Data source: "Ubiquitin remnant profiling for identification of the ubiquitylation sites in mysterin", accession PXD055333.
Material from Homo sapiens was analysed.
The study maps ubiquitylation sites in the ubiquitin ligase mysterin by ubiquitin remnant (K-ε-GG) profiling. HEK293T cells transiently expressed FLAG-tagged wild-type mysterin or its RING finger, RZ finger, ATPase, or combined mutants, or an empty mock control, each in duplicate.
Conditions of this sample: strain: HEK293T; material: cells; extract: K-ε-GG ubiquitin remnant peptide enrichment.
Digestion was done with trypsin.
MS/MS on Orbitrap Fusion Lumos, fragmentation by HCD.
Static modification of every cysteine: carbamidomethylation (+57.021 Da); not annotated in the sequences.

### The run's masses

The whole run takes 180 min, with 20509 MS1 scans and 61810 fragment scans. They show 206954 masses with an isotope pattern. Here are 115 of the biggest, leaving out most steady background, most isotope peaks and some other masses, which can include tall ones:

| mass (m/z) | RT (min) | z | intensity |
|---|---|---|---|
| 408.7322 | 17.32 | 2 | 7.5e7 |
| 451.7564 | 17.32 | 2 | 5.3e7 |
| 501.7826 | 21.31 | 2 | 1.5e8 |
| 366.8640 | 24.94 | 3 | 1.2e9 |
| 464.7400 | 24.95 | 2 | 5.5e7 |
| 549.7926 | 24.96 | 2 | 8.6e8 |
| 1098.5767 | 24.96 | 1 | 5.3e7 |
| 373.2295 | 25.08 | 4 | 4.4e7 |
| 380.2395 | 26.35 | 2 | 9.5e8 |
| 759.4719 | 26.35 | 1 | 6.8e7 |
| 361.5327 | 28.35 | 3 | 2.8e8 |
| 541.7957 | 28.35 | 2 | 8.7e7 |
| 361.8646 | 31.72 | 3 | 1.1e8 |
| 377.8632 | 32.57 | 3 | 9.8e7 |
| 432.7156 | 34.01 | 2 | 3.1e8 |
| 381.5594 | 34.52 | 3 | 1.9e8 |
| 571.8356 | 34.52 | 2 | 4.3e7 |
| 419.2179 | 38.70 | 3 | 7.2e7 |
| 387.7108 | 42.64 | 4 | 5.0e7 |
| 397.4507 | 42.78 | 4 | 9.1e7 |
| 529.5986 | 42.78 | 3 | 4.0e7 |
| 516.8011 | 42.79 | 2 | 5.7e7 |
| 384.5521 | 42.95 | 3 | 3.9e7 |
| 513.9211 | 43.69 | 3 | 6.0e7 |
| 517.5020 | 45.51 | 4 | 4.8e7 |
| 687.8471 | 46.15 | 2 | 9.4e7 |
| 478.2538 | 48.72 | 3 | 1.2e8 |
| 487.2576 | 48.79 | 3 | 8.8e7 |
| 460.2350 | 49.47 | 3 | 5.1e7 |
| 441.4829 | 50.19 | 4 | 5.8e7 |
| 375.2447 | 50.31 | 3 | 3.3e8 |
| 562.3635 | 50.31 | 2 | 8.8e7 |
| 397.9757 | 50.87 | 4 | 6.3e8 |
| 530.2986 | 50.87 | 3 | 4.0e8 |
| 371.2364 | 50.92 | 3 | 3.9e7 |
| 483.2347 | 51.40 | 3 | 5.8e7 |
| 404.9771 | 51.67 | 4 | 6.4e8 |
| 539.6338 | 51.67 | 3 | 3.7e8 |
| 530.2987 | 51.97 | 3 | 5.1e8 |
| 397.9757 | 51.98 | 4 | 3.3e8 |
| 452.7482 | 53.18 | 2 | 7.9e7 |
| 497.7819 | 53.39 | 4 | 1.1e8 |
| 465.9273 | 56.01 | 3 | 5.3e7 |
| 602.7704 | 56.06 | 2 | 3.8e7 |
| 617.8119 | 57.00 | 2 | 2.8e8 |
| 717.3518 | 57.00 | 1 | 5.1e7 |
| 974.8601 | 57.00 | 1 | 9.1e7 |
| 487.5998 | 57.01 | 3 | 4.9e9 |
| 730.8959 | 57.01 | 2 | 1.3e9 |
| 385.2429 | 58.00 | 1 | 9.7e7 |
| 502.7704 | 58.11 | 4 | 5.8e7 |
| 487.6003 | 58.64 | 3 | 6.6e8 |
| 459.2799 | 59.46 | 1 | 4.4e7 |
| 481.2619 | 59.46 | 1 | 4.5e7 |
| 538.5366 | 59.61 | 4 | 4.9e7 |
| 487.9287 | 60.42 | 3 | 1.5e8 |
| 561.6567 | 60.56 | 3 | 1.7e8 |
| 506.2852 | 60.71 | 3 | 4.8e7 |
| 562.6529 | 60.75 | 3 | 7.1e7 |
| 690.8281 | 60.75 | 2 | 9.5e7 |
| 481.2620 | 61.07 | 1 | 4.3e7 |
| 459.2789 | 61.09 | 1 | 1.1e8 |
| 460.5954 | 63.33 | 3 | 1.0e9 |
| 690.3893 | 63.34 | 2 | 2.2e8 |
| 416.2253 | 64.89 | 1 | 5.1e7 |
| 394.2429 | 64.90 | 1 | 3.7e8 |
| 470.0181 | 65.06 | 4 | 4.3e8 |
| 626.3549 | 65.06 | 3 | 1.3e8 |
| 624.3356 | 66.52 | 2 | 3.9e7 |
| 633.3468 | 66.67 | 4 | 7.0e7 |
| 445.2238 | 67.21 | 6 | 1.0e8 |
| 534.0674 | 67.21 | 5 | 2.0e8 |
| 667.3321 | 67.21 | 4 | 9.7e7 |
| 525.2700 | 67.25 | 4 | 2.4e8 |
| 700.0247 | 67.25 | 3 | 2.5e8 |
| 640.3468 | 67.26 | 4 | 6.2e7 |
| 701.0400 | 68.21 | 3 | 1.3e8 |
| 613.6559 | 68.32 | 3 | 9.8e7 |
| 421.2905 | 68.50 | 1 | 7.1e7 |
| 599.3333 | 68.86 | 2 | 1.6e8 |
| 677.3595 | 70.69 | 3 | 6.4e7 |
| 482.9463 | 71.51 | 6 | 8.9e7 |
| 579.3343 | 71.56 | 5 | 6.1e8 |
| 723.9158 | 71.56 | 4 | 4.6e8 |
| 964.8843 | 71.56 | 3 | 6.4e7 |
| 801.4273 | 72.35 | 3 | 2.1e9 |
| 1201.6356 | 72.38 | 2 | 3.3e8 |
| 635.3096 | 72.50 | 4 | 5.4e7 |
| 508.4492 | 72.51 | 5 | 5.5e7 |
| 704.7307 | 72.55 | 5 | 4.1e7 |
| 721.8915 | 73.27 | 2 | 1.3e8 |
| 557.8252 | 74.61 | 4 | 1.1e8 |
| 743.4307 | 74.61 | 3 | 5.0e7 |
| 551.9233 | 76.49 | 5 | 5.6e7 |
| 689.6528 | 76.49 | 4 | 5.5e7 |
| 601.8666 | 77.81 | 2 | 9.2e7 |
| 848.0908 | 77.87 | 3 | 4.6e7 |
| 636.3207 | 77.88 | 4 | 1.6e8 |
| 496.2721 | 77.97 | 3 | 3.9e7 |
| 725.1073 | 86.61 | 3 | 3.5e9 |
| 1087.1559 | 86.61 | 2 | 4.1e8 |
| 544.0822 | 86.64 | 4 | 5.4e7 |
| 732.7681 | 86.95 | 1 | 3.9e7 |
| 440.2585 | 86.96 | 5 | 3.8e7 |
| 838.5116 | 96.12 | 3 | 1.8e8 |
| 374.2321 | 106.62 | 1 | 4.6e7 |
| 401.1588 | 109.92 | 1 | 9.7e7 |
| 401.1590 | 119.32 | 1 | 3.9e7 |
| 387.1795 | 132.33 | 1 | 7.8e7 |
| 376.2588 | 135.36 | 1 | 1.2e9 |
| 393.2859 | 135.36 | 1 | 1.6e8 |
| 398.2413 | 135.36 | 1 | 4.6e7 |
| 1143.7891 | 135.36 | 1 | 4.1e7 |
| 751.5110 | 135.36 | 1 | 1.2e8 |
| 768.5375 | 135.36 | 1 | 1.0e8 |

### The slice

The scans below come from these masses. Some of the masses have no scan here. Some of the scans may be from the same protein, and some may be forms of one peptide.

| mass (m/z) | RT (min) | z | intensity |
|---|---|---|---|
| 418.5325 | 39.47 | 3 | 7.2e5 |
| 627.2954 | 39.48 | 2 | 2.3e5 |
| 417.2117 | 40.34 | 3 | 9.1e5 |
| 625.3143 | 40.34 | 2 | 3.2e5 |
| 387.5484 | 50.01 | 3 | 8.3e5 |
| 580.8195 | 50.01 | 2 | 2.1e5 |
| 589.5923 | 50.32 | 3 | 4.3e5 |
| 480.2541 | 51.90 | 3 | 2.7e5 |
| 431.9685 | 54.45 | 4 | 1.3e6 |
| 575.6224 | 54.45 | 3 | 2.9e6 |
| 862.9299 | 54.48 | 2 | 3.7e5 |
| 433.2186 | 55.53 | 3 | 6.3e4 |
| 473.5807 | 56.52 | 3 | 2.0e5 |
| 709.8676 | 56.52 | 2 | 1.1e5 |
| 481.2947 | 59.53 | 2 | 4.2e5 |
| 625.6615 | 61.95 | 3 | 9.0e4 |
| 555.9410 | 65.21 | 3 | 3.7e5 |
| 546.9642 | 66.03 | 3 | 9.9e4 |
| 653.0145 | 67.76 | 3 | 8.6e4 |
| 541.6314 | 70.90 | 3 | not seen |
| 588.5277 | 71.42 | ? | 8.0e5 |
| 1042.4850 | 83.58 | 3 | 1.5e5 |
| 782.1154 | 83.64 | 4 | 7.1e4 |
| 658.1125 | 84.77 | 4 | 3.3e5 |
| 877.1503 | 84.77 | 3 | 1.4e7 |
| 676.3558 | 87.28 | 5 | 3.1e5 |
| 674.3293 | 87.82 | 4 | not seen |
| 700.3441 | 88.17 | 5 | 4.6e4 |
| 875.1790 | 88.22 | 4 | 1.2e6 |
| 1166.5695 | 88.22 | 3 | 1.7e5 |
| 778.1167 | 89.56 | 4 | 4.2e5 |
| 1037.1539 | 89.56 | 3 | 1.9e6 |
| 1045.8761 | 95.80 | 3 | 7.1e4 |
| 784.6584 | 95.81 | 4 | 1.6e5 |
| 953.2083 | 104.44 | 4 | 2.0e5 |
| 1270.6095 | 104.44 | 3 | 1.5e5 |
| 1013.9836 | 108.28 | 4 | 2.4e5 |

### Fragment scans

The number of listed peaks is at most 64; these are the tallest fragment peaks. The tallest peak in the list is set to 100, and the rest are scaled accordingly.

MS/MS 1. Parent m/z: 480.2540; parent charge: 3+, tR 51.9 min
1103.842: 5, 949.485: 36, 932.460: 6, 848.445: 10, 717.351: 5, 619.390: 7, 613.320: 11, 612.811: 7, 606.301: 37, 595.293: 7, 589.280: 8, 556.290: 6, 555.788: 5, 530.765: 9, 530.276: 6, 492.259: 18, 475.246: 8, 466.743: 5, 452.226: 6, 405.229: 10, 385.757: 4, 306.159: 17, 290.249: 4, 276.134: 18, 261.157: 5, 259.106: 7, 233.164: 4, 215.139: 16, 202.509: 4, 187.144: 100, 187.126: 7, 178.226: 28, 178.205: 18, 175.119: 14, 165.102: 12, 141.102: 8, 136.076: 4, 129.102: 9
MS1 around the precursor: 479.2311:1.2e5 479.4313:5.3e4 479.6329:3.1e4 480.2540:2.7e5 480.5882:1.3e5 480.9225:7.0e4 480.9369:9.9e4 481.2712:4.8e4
Hits:
* TLFQTK(gg)NSVMR 99%
From: CTP synthase 1 (CTPS1, P17812)
Identified fragments: 175.119 is y1 | 306.159 is y2 | 405.229 is y3 | 492.259 is y4 | 606.301 is y5 | 848.445 is y6 | 949.485 is y7 | 475.246 is y7(2+) | 612.811 is y9(2+) | 215.139 is b2 | 589.280 is y5-17 | 932.460 is y7-17 | 530.276 is y8-18(2+) | 530.765 is y8-17(2+) | 187.144 is a2 | 276.134 is int(FQ)

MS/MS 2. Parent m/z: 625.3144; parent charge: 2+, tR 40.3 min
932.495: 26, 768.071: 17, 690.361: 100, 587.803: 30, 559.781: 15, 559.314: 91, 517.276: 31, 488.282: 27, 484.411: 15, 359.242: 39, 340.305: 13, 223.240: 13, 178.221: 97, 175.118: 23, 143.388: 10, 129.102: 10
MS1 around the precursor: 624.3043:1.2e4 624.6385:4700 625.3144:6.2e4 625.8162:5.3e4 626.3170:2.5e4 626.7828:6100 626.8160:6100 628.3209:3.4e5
Hits:
* ESTK(gg)MAEAIR 99%
From: Chromodomain Y-like protein (CDYL, Q9Y232)
Identified fragments: 175.118 is y1 | 359.242 is y3 | 488.282 is y4 | 559.314 is y5 | 690.361 is y6 | 932.495 is y7 | 517.276 is y8(2+)

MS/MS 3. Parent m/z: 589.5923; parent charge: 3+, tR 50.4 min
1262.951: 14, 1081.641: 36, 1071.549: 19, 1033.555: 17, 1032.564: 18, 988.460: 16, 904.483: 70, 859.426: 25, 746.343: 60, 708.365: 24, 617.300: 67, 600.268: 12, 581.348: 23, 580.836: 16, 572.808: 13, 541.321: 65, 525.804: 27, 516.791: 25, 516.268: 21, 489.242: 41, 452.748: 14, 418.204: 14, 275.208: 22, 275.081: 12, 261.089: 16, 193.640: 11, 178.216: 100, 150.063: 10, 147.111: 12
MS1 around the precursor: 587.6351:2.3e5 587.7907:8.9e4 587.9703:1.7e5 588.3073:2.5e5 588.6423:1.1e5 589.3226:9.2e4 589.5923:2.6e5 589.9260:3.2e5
Hits:
* CNMK(gg)MELEQANER 99%
From: Chromodomain Y-like protein (CDYL, Q9Y232)
Identified fragments: 418.204 is y3 | 489.242 is y4 | 617.300 is y5 | 746.343 is y6 | 859.426 is y7 | 988.460 is y8 | 275.081 is b2 | 600.268 is y5-17

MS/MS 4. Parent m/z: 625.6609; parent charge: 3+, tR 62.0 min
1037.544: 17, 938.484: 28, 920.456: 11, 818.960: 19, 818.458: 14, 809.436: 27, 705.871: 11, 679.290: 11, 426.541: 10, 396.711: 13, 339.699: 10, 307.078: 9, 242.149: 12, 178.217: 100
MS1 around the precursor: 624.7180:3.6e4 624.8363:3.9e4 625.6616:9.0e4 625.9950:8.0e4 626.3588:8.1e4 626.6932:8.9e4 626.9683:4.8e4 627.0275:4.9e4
Hits:
* EVHK(gg)MVVESAYEVIK 60%
From: L-lactate dehydrogenase B chain (LDHB, P07195), if the peptide is right
Identified fragments: 809.436 is y7 | 938.484 is y8 | 1037.544 is y9 | 396.711 is y7-17(2+) | 920.456 is b7-17

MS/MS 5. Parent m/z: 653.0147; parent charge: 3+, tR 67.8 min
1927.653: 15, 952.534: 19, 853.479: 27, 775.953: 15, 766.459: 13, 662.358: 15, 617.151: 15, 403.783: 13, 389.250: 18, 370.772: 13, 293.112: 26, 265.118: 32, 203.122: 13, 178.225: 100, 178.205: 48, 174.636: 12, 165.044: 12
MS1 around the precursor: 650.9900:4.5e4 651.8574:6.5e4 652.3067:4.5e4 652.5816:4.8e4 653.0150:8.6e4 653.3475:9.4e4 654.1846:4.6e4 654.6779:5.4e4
Hits:
* YEEIVK(gg)EVSTYIK(gg)K 35%
* YEEIVK(gg)EVSTYIKK(gg) 5%
From: Elongation factor 1-alpha 1 (EEF1A1, P68104) (or a close relative), if the peptide is right
Identified fragments (top candidate): 389.250 is y2 | 766.459 is y5 | 853.479 is y6 | 952.534 is y7 | 662.358 is y9(2+) | 293.112 is b2 | 265.118 is a2

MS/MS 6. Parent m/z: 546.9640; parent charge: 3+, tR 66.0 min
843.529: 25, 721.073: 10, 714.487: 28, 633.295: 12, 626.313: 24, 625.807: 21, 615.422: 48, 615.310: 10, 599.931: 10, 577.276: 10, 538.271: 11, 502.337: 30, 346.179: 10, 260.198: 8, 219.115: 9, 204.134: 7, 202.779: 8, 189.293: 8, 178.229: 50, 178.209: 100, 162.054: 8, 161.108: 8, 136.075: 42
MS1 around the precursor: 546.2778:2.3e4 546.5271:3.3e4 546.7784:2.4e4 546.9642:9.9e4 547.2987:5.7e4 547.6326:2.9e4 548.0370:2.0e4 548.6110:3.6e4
Hits:
* M(ox)VVESAYEVIK(gg)LK 98%
From: L-lactate dehydrogenase B chain (LDHB, P07195)
Identified fragments: 260.198 is y2 | 502.337 is y3 | 615.422 is y4 | 714.487 is y5 | 843.529 is y6 | 346.179 is b3 | 633.295 is b6 | 219.115 is a2 | 136.075 is imm Y

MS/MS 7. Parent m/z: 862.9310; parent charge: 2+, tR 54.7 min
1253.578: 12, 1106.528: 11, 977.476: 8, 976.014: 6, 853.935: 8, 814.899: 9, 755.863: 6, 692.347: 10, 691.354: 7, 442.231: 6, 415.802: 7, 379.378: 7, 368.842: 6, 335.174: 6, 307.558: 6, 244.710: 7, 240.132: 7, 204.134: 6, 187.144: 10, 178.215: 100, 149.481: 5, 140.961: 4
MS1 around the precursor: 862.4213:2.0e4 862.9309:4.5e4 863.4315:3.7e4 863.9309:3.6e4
Hits:
* TIEKFEK(gg)EAAEMGK 99%
From: Elongation factor 1-alpha 1 (EEF1A1, P68104) (or a close relative)
Identified fragments: 204.134 is y2 | 335.174 is y3 | 977.476 is y8 | 1106.528 is y9 | 1253.578 is y10 | 691.354 is y11(2+) | 755.863 is y12(2+) | 187.144 is a2 | 853.935 is parent-18(2+)

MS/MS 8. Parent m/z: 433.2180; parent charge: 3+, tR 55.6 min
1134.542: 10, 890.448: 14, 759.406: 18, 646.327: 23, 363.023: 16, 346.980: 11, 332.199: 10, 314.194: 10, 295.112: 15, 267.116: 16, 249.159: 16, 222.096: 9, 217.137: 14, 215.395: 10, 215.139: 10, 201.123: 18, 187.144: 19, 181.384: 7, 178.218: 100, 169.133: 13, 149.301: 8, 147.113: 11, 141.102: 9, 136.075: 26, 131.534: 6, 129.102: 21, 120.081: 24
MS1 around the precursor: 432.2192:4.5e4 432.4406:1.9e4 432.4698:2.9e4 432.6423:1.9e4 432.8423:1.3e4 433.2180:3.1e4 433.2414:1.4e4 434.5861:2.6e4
Hits:
* MYLMLDNK(gg)R 99%
From: Signal transducer and activator of transcription 1-alpha/beta (STAT1, P42224)
Identified fragments: 646.327 is y4 | 759.406 is y5 | 890.448 is y6 | 295.112 is b2 | 267.116 is a2 | 136.075 is imm Y

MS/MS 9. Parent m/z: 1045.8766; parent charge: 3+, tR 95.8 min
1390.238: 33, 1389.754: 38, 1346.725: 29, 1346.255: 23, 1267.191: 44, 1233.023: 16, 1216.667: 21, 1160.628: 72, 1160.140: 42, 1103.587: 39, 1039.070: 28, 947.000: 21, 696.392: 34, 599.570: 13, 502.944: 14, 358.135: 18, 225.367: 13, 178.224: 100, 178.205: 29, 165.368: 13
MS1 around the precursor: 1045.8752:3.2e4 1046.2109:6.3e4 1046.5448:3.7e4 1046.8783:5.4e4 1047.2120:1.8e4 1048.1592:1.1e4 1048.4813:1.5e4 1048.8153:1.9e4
Hits:
* DGNASGTTLLEALDCILPPTRPTDK(gg)PLR 90%
From: Elongation factor 1-alpha 1 (EEF1A1, P68104) (or a close relative)
Identified fragments: 696.392 is y11(2+) | 947.000 is y15(2+) | 1039.070 is y17(2+) | 1103.587 is y18(2+) | 1160.140 is y19(2+) | 1216.667 is y20(2+) | 1267.191 is y21(2+) | 1346.255 is y23(2+) | 1389.754 is y24(2+) | 358.135 is b4

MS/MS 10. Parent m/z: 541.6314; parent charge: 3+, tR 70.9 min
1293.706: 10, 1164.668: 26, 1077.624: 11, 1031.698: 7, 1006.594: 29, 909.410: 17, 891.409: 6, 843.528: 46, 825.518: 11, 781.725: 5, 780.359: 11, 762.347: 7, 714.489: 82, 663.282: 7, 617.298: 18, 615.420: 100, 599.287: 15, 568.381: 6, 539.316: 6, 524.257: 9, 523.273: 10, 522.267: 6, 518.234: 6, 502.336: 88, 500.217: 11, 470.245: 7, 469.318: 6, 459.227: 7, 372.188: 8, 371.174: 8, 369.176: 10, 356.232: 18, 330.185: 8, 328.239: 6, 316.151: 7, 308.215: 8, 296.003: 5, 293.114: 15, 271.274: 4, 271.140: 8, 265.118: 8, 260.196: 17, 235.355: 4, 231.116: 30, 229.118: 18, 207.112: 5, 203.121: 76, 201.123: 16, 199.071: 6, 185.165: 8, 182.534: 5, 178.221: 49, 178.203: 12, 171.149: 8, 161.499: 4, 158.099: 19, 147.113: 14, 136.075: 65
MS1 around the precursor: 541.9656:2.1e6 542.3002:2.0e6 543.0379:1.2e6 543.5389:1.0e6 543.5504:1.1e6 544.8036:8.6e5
Compared with scan 6, this peptide measures about 16.00 Da lighter. Recurring here: scan 6's y2, y3, y4, y5 and y6. Shifted by that mass: scan 6's b3 to 330.185, b6 to 617.298.
Hits:
* MVVESAYEVIK(gg)LK 99%
From: L-lactate dehydrogenase B chain (LDHB, P07195)
Identified fragments: 147.113 is y1 | 260.196 is y2 | 502.336 is y3 | 615.420 is y4 | 308.215 is y4(2+) | 714.489 is y5 | 843.528 is y6 | 1006.594 is y7 | 1077.624 is y8 | 539.316 is y8(2+) | 1164.668 is y9 | 1293.706 is y10 | 231.116 is b2 | 330.185 is b3 | 459.227 is b4 | 617.298 is b6 | 780.359 is b7 | 909.410 is b8 | 825.518 is y6-18 | 599.287 is b6-18 | 762.347 is b7-18 | 203.121 is a2 | 201.123 is int(VE-28) | 229.118 is int(VE) | 265.118 is int(YE-28) | 293.114 is int(YE) | 316.151 is int(VES) | 356.232 is int(IK(gg)) | 568.381 is int(VIK(gg)L) | 136.075 is imm Y

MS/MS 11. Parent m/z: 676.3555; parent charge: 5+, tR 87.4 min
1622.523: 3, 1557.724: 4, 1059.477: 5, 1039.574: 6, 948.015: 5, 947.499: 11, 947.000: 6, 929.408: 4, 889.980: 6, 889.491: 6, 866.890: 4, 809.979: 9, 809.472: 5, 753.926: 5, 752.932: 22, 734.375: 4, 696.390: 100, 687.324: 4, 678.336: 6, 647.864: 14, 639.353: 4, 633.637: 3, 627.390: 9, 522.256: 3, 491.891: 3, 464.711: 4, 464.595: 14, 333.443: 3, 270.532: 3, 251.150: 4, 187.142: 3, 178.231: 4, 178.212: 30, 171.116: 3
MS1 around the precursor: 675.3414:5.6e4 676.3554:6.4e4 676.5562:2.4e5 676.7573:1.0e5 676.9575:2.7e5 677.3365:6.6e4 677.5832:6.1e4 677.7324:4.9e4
Hits:
* K(gg)DGNASGTTLLEALDCILPPTRPTDK(gg)PLR 35%
From: Elongation factor 1-alpha 1 (EEF1A1, P68104) (or a close relative), if the peptide is right
Identified fragments: 627.390 is y4 | 647.864 is y10(2+) | 696.390 is y11(2+) | 464.595 is y11(3+) | 752.932 is y12(2+) | 809.472 is y13(2+) | 889.491 is y14(2+) | 947.000 is y15(2+) | 639.353 is y10-17(2+) | 464.711 is b9-18(2+) | 734.375 is b14-18(2+) | 809.979 is y13(2+) isotope | 947.499 is y15(2+) isotope

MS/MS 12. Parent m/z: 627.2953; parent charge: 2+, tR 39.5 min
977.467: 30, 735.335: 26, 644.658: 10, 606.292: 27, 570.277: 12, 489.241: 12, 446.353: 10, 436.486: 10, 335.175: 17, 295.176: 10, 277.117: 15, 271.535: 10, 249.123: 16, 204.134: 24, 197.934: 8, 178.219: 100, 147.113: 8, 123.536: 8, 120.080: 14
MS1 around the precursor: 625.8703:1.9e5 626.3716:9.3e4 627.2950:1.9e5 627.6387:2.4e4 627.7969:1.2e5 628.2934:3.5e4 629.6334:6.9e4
Compared with scan 7, this peptide measures about 471.27 Da lighter. The peaks in common include scan 7's y2, y3 and y8.
Hits:
* FEK(gg)EAAEMGK 99%
From: Elongation factor 1-alpha 1 (EEF1A1, P68104) (or a close relative)
Identified fragments: 147.113 is y1 | 204.134 is y2 | 335.175 is y3 | 606.292 is y6 | 735.335 is y7 | 977.467 is y8 | 489.241 is y8(2+) | 277.117 is b2 | 249.123 is a2 | 120.080 is imm F

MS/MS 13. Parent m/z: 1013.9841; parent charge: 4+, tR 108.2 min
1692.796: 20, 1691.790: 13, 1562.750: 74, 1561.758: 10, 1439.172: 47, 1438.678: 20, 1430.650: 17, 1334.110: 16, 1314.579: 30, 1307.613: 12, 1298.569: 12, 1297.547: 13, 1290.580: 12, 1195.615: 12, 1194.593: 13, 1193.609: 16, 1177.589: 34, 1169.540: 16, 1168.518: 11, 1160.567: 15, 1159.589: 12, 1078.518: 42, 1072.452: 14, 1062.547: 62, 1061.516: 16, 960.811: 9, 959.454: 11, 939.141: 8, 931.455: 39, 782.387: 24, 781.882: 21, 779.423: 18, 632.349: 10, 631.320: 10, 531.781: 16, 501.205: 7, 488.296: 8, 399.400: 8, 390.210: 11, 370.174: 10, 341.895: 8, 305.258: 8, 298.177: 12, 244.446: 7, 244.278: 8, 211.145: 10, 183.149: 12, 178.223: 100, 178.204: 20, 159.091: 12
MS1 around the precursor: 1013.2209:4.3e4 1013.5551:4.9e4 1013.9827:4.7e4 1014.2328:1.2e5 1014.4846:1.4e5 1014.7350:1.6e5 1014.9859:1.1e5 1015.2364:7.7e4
Hits:
* IGYNPDTVAFVPISGWNGDNMLEPSANMPWFK(gg)GWK 90%
From: Elongation factor 1-alpha 1 (EEF1A1, P68104) (or a close relative)
Identified fragments: 390.210 is y3 | 632.349 is y4 | 779.423 is y5 | 1062.547 is y7 | 531.781 is y7(2+) | 1193.609 is y8 | 1307.613 is y9 | 1562.750 is y12 | 781.882 is y12(2+) | 1691.790 is y13 | 1168.518 is y19(2+) | 1438.678 is y24(2+) | 959.454 is y24(3+) | 1561.758 is y26(2+) | 931.455 is b9 | 1078.518 is b10 | 1177.589 is b11 | 1159.589 is b11-18 | 1160.567 is b11-17 | 183.149 is int(PI-28) | 211.145 is int(PI) | 298.177 is int(PIS) | 370.174 is int(PSAN) | 159.091 is imm W | 782.387 is y12(2+) isotope | 1439.172 is y24(2+) isotope | 1692.796 is y13 isotope

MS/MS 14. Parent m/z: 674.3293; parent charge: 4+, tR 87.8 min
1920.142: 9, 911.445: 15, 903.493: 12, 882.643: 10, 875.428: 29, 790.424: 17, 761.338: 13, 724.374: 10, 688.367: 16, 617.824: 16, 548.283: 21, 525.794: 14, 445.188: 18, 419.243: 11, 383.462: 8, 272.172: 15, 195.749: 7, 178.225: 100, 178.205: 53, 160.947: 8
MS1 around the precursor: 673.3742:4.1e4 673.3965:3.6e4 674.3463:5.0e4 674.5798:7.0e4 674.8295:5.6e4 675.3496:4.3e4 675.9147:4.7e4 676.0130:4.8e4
Hits:
* MIQMAGEIADGMAYLNANK(gg)FVHR 60%
From: Insulin-like growth factor 1 receptor (IGF1R, P08069), if the peptide is right
Identified fragments: 688.367 is y10(2+) | 875.428 is y14(2+) | 761.338 is b7

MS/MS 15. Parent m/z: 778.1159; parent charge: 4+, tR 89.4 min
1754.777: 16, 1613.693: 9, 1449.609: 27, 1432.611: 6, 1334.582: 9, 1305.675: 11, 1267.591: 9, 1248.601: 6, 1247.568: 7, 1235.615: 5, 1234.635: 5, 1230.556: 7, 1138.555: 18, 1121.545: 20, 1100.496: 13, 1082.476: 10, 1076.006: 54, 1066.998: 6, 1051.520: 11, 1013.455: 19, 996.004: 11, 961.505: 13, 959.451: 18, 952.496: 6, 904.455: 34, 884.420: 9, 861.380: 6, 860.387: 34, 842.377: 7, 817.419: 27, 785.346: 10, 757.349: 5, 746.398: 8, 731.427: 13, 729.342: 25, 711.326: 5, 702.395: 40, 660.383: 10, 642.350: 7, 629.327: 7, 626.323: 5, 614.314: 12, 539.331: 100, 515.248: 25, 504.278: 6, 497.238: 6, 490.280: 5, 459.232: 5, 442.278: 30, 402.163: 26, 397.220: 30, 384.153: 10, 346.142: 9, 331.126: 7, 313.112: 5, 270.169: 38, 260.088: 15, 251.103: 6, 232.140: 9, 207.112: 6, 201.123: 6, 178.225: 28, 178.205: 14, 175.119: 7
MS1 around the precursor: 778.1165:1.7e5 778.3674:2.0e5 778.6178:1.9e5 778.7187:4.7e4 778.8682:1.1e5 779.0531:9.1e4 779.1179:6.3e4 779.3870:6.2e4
Hits:
* SGDAAIVDMVPGK(gg)PMCVESFSDYPPLGR 99%
From: Elongation factor 1-alpha 1 (EEF1A1, P68104) (or a close relative)
Identified fragments: 175.119 is y1 | 232.140 is y2 | 442.278 is y4 | 539.331 is y5 | 270.169 is y5(2+) | 702.395 is y6 | 817.419 is y7 | 904.455 is y8 | 1051.520 is y9 | 1138.555 is y10 | 1267.591 is y11 | 1754.777 is y15 | 1076.006 is y18(2+) | 260.088 is b3 | 331.126 is b4 | 402.163 is b5 | 515.248 is b6 | 614.314 is b7 | 729.342 is b8 | 860.387 is b9 | 959.451 is b10 | 1334.582 is b24(2+) | 1066.998 is y18-18(2+) | 313.112 is b4-18 | 384.153 is b5-18 | 497.238 is b6-18 | 711.326 is b8-18 | 842.377 is b9-18 | 346.142 is int(VDM) | 397.220 is int(PGK(gg)) | 785.346 is int(PGK(gg)PMC)

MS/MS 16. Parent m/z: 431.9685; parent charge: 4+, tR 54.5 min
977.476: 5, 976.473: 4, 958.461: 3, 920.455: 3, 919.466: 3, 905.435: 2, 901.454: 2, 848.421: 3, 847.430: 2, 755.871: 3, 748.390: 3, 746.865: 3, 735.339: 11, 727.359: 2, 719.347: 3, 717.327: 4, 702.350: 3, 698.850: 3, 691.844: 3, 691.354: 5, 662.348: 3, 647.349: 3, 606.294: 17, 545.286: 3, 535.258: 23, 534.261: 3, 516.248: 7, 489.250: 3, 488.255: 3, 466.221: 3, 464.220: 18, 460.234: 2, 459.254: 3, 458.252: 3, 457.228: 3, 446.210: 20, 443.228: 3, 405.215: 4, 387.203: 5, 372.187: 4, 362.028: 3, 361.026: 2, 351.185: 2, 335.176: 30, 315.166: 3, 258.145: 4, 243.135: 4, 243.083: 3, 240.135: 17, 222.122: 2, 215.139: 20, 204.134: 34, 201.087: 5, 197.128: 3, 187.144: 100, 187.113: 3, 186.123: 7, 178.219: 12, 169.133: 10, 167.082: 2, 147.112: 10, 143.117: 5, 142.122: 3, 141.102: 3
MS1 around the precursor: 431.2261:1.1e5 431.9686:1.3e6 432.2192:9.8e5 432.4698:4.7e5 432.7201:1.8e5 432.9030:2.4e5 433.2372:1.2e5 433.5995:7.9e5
The same neutral mass as scan 7, at another charge and at about the same time. The peaks in common include that scan's y2, y3, y8, y11(2+) and y12(2+).
Hits:
* TIEKFEK(gg)EAAEMGK 98%
From: Elongation factor 1-alpha 1 (EEF1A1, P68104) (or a close relative)
Identified fragments: 147.112 is y1 | 204.134 is y2 | 335.176 is y3 | 464.220 is y4 | 535.258 is y5 | 606.294 is y6 | 735.339 is y7 | 977.476 is y8 | 691.354 is y11(2+) | 755.871 is y12(2+) | 215.139 is b2 | 748.390 is b6 | 186.123 is y2-18 | 446.210 is y4-18 | 717.327 is y7-18 | 746.865 is y12-18(2+) | 197.128 is b2-18 | 187.144 is a2 | 201.087 is int(EA) | 240.135 is int(EK-18) | 243.135 is int(IE) | 258.145 is int(EK) | 372.187 is int(EK(gg)) | 387.203 is int(EKF-18) | 405.215 is int(EKF) | 443.228 is int(K(gg)EA) | 534.261 is int(EKFE) | 647.349 is int(KFEK(gg))

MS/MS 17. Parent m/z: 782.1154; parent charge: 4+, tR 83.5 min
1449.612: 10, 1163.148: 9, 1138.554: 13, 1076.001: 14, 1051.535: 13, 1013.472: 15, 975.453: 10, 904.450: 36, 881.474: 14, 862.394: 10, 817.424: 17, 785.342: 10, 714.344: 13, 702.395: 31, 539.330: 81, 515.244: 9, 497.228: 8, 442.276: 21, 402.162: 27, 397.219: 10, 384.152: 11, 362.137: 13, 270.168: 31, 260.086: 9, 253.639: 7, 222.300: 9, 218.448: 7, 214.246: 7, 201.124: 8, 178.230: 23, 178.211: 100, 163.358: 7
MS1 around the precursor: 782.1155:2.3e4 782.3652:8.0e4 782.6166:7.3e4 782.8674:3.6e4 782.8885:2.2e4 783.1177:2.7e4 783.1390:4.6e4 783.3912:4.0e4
Relative to scan 15, this peptide measures about 16.00 Da heavier. The peaks in common include that scan's y5, y5(2+), y6, y7, y8, y9, y10 and y18(2+). Moved by the same mass: scan 15's b10 to 975.453.
Hits:
* SGDAAIVDM(ox)VPGK(gg)PMCVESFSDYPPLGR 90%
From: Elongation factor 1-alpha 1 (EEF1A1, P68104) (or a close relative)
Identified fragments: 442.276 is y4 | 539.330 is y5 | 270.168 is y5(2+) | 702.395 is y6 | 817.424 is y7 | 904.450 is y8 | 1051.535 is y9 | 1138.554 is y10 | 1076.001 is y18(2+) | 1013.472 is y27(3+) | 260.086 is b3 | 402.162 is b5 | 515.244 is b6 | 975.453 is b10 | 384.152 is b5-18 | 497.228 is b6-18 | 362.137 is int(VDM(ox)) | 397.219 is int(PGK(gg)) | 785.342 is int(PGK(gg)PMC)

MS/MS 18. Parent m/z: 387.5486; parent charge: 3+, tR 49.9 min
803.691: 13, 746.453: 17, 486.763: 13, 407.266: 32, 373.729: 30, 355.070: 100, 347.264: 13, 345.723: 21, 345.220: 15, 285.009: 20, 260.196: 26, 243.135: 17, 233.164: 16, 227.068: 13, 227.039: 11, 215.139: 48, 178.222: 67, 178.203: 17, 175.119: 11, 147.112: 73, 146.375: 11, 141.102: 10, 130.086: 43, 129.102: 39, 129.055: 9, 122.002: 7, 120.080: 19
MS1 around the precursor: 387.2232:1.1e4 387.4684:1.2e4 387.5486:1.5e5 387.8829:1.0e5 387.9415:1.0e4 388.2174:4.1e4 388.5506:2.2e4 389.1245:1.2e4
Hits:
* LEDGPK(gg)FLK 99%
From: Elongation factor 1-alpha 1 (EEF1A1, P68104) (or a close relative)
Identified fragments: 147.112 is y1 | 260.196 is y2 | 407.266 is y3 | 746.453 is y5 | 373.729 is y5(2+) | 243.135 is b2 | 129.102 is y1-18 | 130.086 is y1-17 | 215.139 is a2 | 120.080 is imm F

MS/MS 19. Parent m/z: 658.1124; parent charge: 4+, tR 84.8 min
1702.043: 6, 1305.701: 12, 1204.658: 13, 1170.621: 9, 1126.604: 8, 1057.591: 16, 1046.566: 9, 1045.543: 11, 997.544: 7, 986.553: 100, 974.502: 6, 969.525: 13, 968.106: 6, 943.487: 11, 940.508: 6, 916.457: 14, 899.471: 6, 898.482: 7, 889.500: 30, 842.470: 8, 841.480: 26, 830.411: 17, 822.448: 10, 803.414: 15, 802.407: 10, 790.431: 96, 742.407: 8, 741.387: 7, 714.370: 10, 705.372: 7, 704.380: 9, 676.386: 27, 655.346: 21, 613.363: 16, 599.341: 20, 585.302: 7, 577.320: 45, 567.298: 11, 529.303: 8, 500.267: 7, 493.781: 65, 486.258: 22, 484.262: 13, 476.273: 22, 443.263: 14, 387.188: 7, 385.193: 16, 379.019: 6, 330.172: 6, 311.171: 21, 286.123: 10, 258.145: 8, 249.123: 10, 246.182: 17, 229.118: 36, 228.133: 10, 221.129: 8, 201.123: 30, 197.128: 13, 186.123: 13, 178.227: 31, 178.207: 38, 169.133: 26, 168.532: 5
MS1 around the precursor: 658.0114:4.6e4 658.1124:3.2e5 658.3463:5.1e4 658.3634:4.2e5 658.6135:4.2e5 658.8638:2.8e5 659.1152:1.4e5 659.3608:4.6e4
Hits:
* VETGVLK(gg)PGMVVTFAPVNVTTEVK 99%
From: Elongation factor 1-alpha 1 (EEF1A1, P68104) (or a close relative)
Identified fragments: 246.182 is y2 | 476.273 is y4 | 577.320 is y5 | 676.386 is y6 | 790.431 is y7 | 889.500 is y8 | 986.553 is y9 | 493.781 is y9(2+) | 1057.591 is y10 | 529.303 is y10(2+) | 1204.658 is y11 | 1305.701 is y12 | 229.118 is b2 | 387.188 is b4 | 486.258 is b5 | 599.341 is b6 | 841.480 is b7 | 1126.604 is b10 | 822.448 is b15(2+) | 969.525 is y9-17 | 201.123 is a2 | 169.133 is int(PV-28) | 197.128 is int(PV) | 221.129 is int(TF-28) | 249.123 is int(TF) | 258.145 is int(TGV) | 286.123 is int(PGM) | 311.171 is int(PVN) | 385.193 is int(PGMV) | 484.262 is int(PGMVV)

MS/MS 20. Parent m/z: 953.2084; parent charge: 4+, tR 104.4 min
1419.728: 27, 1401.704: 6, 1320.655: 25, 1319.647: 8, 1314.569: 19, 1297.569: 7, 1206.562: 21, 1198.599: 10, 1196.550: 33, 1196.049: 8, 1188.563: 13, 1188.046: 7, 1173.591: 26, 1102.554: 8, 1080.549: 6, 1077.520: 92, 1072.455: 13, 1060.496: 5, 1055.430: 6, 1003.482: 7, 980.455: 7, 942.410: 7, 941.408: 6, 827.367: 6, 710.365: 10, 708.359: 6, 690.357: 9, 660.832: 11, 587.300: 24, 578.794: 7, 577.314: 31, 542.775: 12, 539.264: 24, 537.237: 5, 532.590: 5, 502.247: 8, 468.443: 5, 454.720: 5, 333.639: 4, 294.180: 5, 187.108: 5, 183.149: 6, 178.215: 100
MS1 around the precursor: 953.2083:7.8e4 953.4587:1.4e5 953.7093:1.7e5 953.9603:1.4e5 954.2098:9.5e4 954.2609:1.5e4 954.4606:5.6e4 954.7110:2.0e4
Hits:
* K(gg)IGYNPDTVAFVPISGWNGDNMLEPSANMPWFK 90%
From: Elongation factor 1-alpha 1 (EEF1A1, P68104) (or a close relative)
Identified fragments: 294.180 is y2 | 577.314 is y4 | 708.359 is y5 | 1077.520 is y9 | 539.264 is y9(2+) | 1206.562 is y10 | 1319.647 is y11 | 1196.049 is y21(2+) | 690.357 is b5 | 1003.482 is b8 | 502.247 is b8(2+) | 1102.554 is b9 | 1173.591 is b10 | 587.300 is b10(2+) | 1320.655 is b11 | 660.832 is b11(2+) | 1419.728 is b12 | 710.365 is b12(2+) | 1060.496 is y9-17 | 542.775 is b9-18(2+) | 1401.704 is b12-18

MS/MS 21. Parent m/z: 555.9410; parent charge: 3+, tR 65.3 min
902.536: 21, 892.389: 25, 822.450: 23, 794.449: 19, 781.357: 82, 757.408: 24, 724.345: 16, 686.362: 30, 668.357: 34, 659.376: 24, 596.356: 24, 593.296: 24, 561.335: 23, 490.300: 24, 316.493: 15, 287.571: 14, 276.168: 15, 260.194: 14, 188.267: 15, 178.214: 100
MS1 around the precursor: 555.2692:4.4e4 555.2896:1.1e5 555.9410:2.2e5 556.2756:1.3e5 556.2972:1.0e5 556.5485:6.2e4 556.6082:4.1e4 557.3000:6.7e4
Hits:
* K(gg)IWGSAQGMDSMLK 90%
From: Chromodomain Y-like protein (CDYL, Q9Y232)
Identified fragments: 260.194 is y2 | 593.296 is y5 | 724.345 is y6 | 781.357 is y7 | 686.362 is b5 | 757.408 is b6 | 892.389 is y8-17 | 668.357 is b5-18

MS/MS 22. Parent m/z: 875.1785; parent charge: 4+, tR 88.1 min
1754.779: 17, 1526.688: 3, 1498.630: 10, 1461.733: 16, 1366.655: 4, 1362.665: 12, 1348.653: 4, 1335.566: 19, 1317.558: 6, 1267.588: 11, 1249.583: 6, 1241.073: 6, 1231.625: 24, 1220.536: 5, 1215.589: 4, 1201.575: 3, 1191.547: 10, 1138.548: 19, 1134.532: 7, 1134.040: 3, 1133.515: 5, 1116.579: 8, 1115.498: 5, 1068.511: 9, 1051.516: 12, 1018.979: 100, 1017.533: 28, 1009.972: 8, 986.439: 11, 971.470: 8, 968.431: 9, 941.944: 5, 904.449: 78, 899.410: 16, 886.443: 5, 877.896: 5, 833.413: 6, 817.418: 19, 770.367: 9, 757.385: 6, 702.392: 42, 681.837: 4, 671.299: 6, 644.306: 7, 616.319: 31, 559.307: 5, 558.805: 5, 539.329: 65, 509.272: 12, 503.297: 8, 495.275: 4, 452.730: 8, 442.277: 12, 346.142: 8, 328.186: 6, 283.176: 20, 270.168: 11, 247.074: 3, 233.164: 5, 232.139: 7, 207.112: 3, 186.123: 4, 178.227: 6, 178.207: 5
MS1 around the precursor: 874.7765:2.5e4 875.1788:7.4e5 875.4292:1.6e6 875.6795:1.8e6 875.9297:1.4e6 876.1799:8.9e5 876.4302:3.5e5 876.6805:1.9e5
Compared with scan 15, the neutral mass is about 388.25 Da heavier. The peaks in common include scan 15's y5, y5(2+), y6, y7, y9, y10, y11 and y15.
Hits:
* FLK(gg)SGDAAIVDMVPGKPMCVESFSDYPPLGR 99%
From: Elongation factor 1-alpha 1 (EEF1A1, P68104) (or a close relative)
Identified fragments: 232.139 is y2 | 442.277 is y4 | 539.329 is y5 | 270.168 is y5(2+) | 702.392 is y6 | 817.418 is y7 | 1051.516 is y9 | 1138.548 is y10 | 1267.588 is y11 | 1366.655 is y12 | 1526.688 is y13 | 1754.779 is y15 | 877.896 is y15(2+) | 941.944 is y16(2+) | 1018.979 is y18(2+) | 1068.511 is y19(2+) | 1134.040 is y20(2+) | 1191.547 is y21(2+) | 1241.073 is y22(2+) | 503.297 is b3 | 833.413 is b7 | 904.449 is b8 | 452.730 is b8(2+) | 1017.533 is b9 | 509.272 is b9(2+) | 558.805 is b10(2+) | 1231.625 is b11 | 616.319 is b11(2+) | 1362.665 is b12 | 681.837 is b12(2+) | 1461.733 is b13 | 1249.583 is y11-18 | 1348.653 is y12-18 | 1009.972 is y18-18(2+) | 886.443 is b8-18 | 1215.589 is b22-17(2+) | 233.164 is a2 | 186.123 is int(GK) | 247.074 is int(DM) | 283.176 is int(PGK) | 328.186 is int(IVD) | 346.142 is int(VDM) | 671.299 is int(PGKPMC) | 559.307 is b10(2+) isotope

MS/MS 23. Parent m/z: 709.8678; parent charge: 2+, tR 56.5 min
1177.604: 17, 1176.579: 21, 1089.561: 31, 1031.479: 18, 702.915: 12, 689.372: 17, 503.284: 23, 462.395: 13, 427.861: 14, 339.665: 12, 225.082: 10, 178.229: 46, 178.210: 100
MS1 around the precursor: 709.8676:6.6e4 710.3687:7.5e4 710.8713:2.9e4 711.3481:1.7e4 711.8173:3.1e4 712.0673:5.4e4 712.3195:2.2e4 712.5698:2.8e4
Hits:
* K(gg)SADTLWDIQK 99%
From: L-lactate dehydrogenase B chain (LDHB, P07195)
Identified fragments: 503.284 is y4 | 689.372 is y5 | 1089.561 is y9 | 1176.579 is y10 | 1031.479 is b8

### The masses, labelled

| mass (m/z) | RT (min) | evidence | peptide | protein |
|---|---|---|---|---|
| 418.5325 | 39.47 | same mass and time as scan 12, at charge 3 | FEK(gg)EAAEMGK | EEF1A1 (or a close relative) |
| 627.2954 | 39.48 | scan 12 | FEK(gg)EAAEMGK | EEF1A1 (or a close relative) |
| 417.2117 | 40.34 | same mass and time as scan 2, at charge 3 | ESTK(gg)MAEAIR | CDYL |
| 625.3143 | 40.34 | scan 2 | ESTK(gg)MAEAIR | CDYL |
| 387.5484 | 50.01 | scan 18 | LEDGPK(gg)FLK | EEF1A1 (or a close relative) |
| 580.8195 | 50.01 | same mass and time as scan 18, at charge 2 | LEDGPK(gg)FLK | EEF1A1 (or a close relative) |
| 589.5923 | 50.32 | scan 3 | CNMK(gg)MELEQANER | CDYL |
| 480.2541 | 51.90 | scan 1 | TLFQTK(gg)NSVMR | CTPS1 |
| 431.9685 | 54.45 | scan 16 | TIEKFEK(gg)EAAEMGK | EEF1A1 (or a close relative) |
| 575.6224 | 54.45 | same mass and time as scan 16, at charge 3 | TIEKFEK(gg)EAAEMGK | EEF1A1 (or a close relative) |
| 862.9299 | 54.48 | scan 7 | TIEKFEK(gg)EAAEMGK | EEF1A1 (or a close relative) |
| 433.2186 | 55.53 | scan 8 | MYLMLDNK(gg)R | STAT1 |
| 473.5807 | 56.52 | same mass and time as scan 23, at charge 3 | K(gg)SADTLWDIQK | LDHB |
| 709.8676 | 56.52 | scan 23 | K(gg)SADTLWDIQK | LDHB |
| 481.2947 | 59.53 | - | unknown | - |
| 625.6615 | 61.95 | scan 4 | EVHK(gg)MVVESAYEVIK (uncertain) | LDHB, if the peptide is right |
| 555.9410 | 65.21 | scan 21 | K(gg)IWGSAQGMDSMLK | CDYL |
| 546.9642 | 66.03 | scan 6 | M(ox)VVESAYEVIK(gg)LK | LDHB |
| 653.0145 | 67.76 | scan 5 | YEEIVK(gg)EVSTYIK(gg)K (only a guess) | EEF1A1 (or a close relative), if the peptide is right |
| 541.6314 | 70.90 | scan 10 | MVVESAYEVIK(gg)LK | LDHB |
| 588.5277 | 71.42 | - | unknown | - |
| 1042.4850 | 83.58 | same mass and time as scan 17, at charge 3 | SGDAAIVDM(ox)VPGK(gg)PMCVESFSDYPPLGR | EEF1A1 (or a close relative) |
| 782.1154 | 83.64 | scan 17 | SGDAAIVDM(ox)VPGK(gg)PMCVESFSDYPPLGR | EEF1A1 (or a close relative) |
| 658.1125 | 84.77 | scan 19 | VETGVLK(gg)PGMVVTFAPVNVTTEVK | EEF1A1 (or a close relative) |
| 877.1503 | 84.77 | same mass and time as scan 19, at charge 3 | VETGVLK(gg)PGMVVTFAPVNVTTEVK | EEF1A1 (or a close relative) |
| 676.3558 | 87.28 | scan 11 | K(gg)DGNASGTTLLEALDCILPPTRPTDK(gg)PLR (only a guess) | EEF1A1 (or a close relative), if the peptide is right |
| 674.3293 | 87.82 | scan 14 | MIQMAGEIADGMAYLNANK(gg)FVHR (uncertain) | IGF1R, if the peptide is right |
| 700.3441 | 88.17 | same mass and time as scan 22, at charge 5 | FLK(gg)SGDAAIVDMVPGKPMCVESFSDYPPLGR | EEF1A1 (or a close relative) |
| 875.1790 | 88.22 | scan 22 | FLK(gg)SGDAAIVDMVPGKPMCVESFSDYPPLGR | EEF1A1 (or a close relative) |
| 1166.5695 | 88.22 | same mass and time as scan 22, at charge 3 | FLK(gg)SGDAAIVDMVPGKPMCVESFSDYPPLGR | EEF1A1 (or a close relative) |
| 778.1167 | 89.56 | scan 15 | SGDAAIVDMVPGK(gg)PMCVESFSDYPPLGR | EEF1A1 (or a close relative) |
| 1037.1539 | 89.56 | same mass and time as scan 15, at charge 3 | SGDAAIVDMVPGK(gg)PMCVESFSDYPPLGR | EEF1A1 (or a close relative) |
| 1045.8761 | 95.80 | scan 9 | DGNASGTTLLEALDCILPPTRPTDK(gg)PLR | EEF1A1 (or a close relative) |
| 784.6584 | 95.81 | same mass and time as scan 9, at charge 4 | DGNASGTTLLEALDCILPPTRPTDK(gg)PLR | EEF1A1 (or a close relative) |
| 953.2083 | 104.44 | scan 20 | K(gg)IGYNPDTVAFVPISGWNGDNMLEPSANMPWFK | EEF1A1 (or a close relative) |
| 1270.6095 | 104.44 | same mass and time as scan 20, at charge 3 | K(gg)IGYNPDTVAFVPISGWNGDNMLEPSANMPWFK | EEF1A1 (or a close relative) |
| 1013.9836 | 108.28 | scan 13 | IGYNPDTVAFVPISGWNGDNMLEPSANMPWFK(gg)GWK | EEF1A1 (or a close relative) |

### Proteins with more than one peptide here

- Scans 2, 3 and 21: 3 peptides of Chromodomain Y-like protein (CDYL, Q9Y232). These scans cover residues 419-428, 557-569 and 576-589 of its 598 residues.
- Scans 6, 10 and 23: 2 peptides of L-lactate dehydrogenase B chain (LDHB, P07195). These scans cover residues 234-246 and 319-329 of its 334 residues. Scan 4 may belong here too.
- Scans 7, 9, 12, 13, 15, 16, 17, 18, 19, 20 and 22: 9 peptides of Elongation factor 1-alpha 1 (EEF1A1, P68104). These scans cover residues 38-51, 180-215, 220-247, 267-290 and 387-423 of its 462 residues. Each could also come from a close relative. Scans 5 and 11 may belong here too.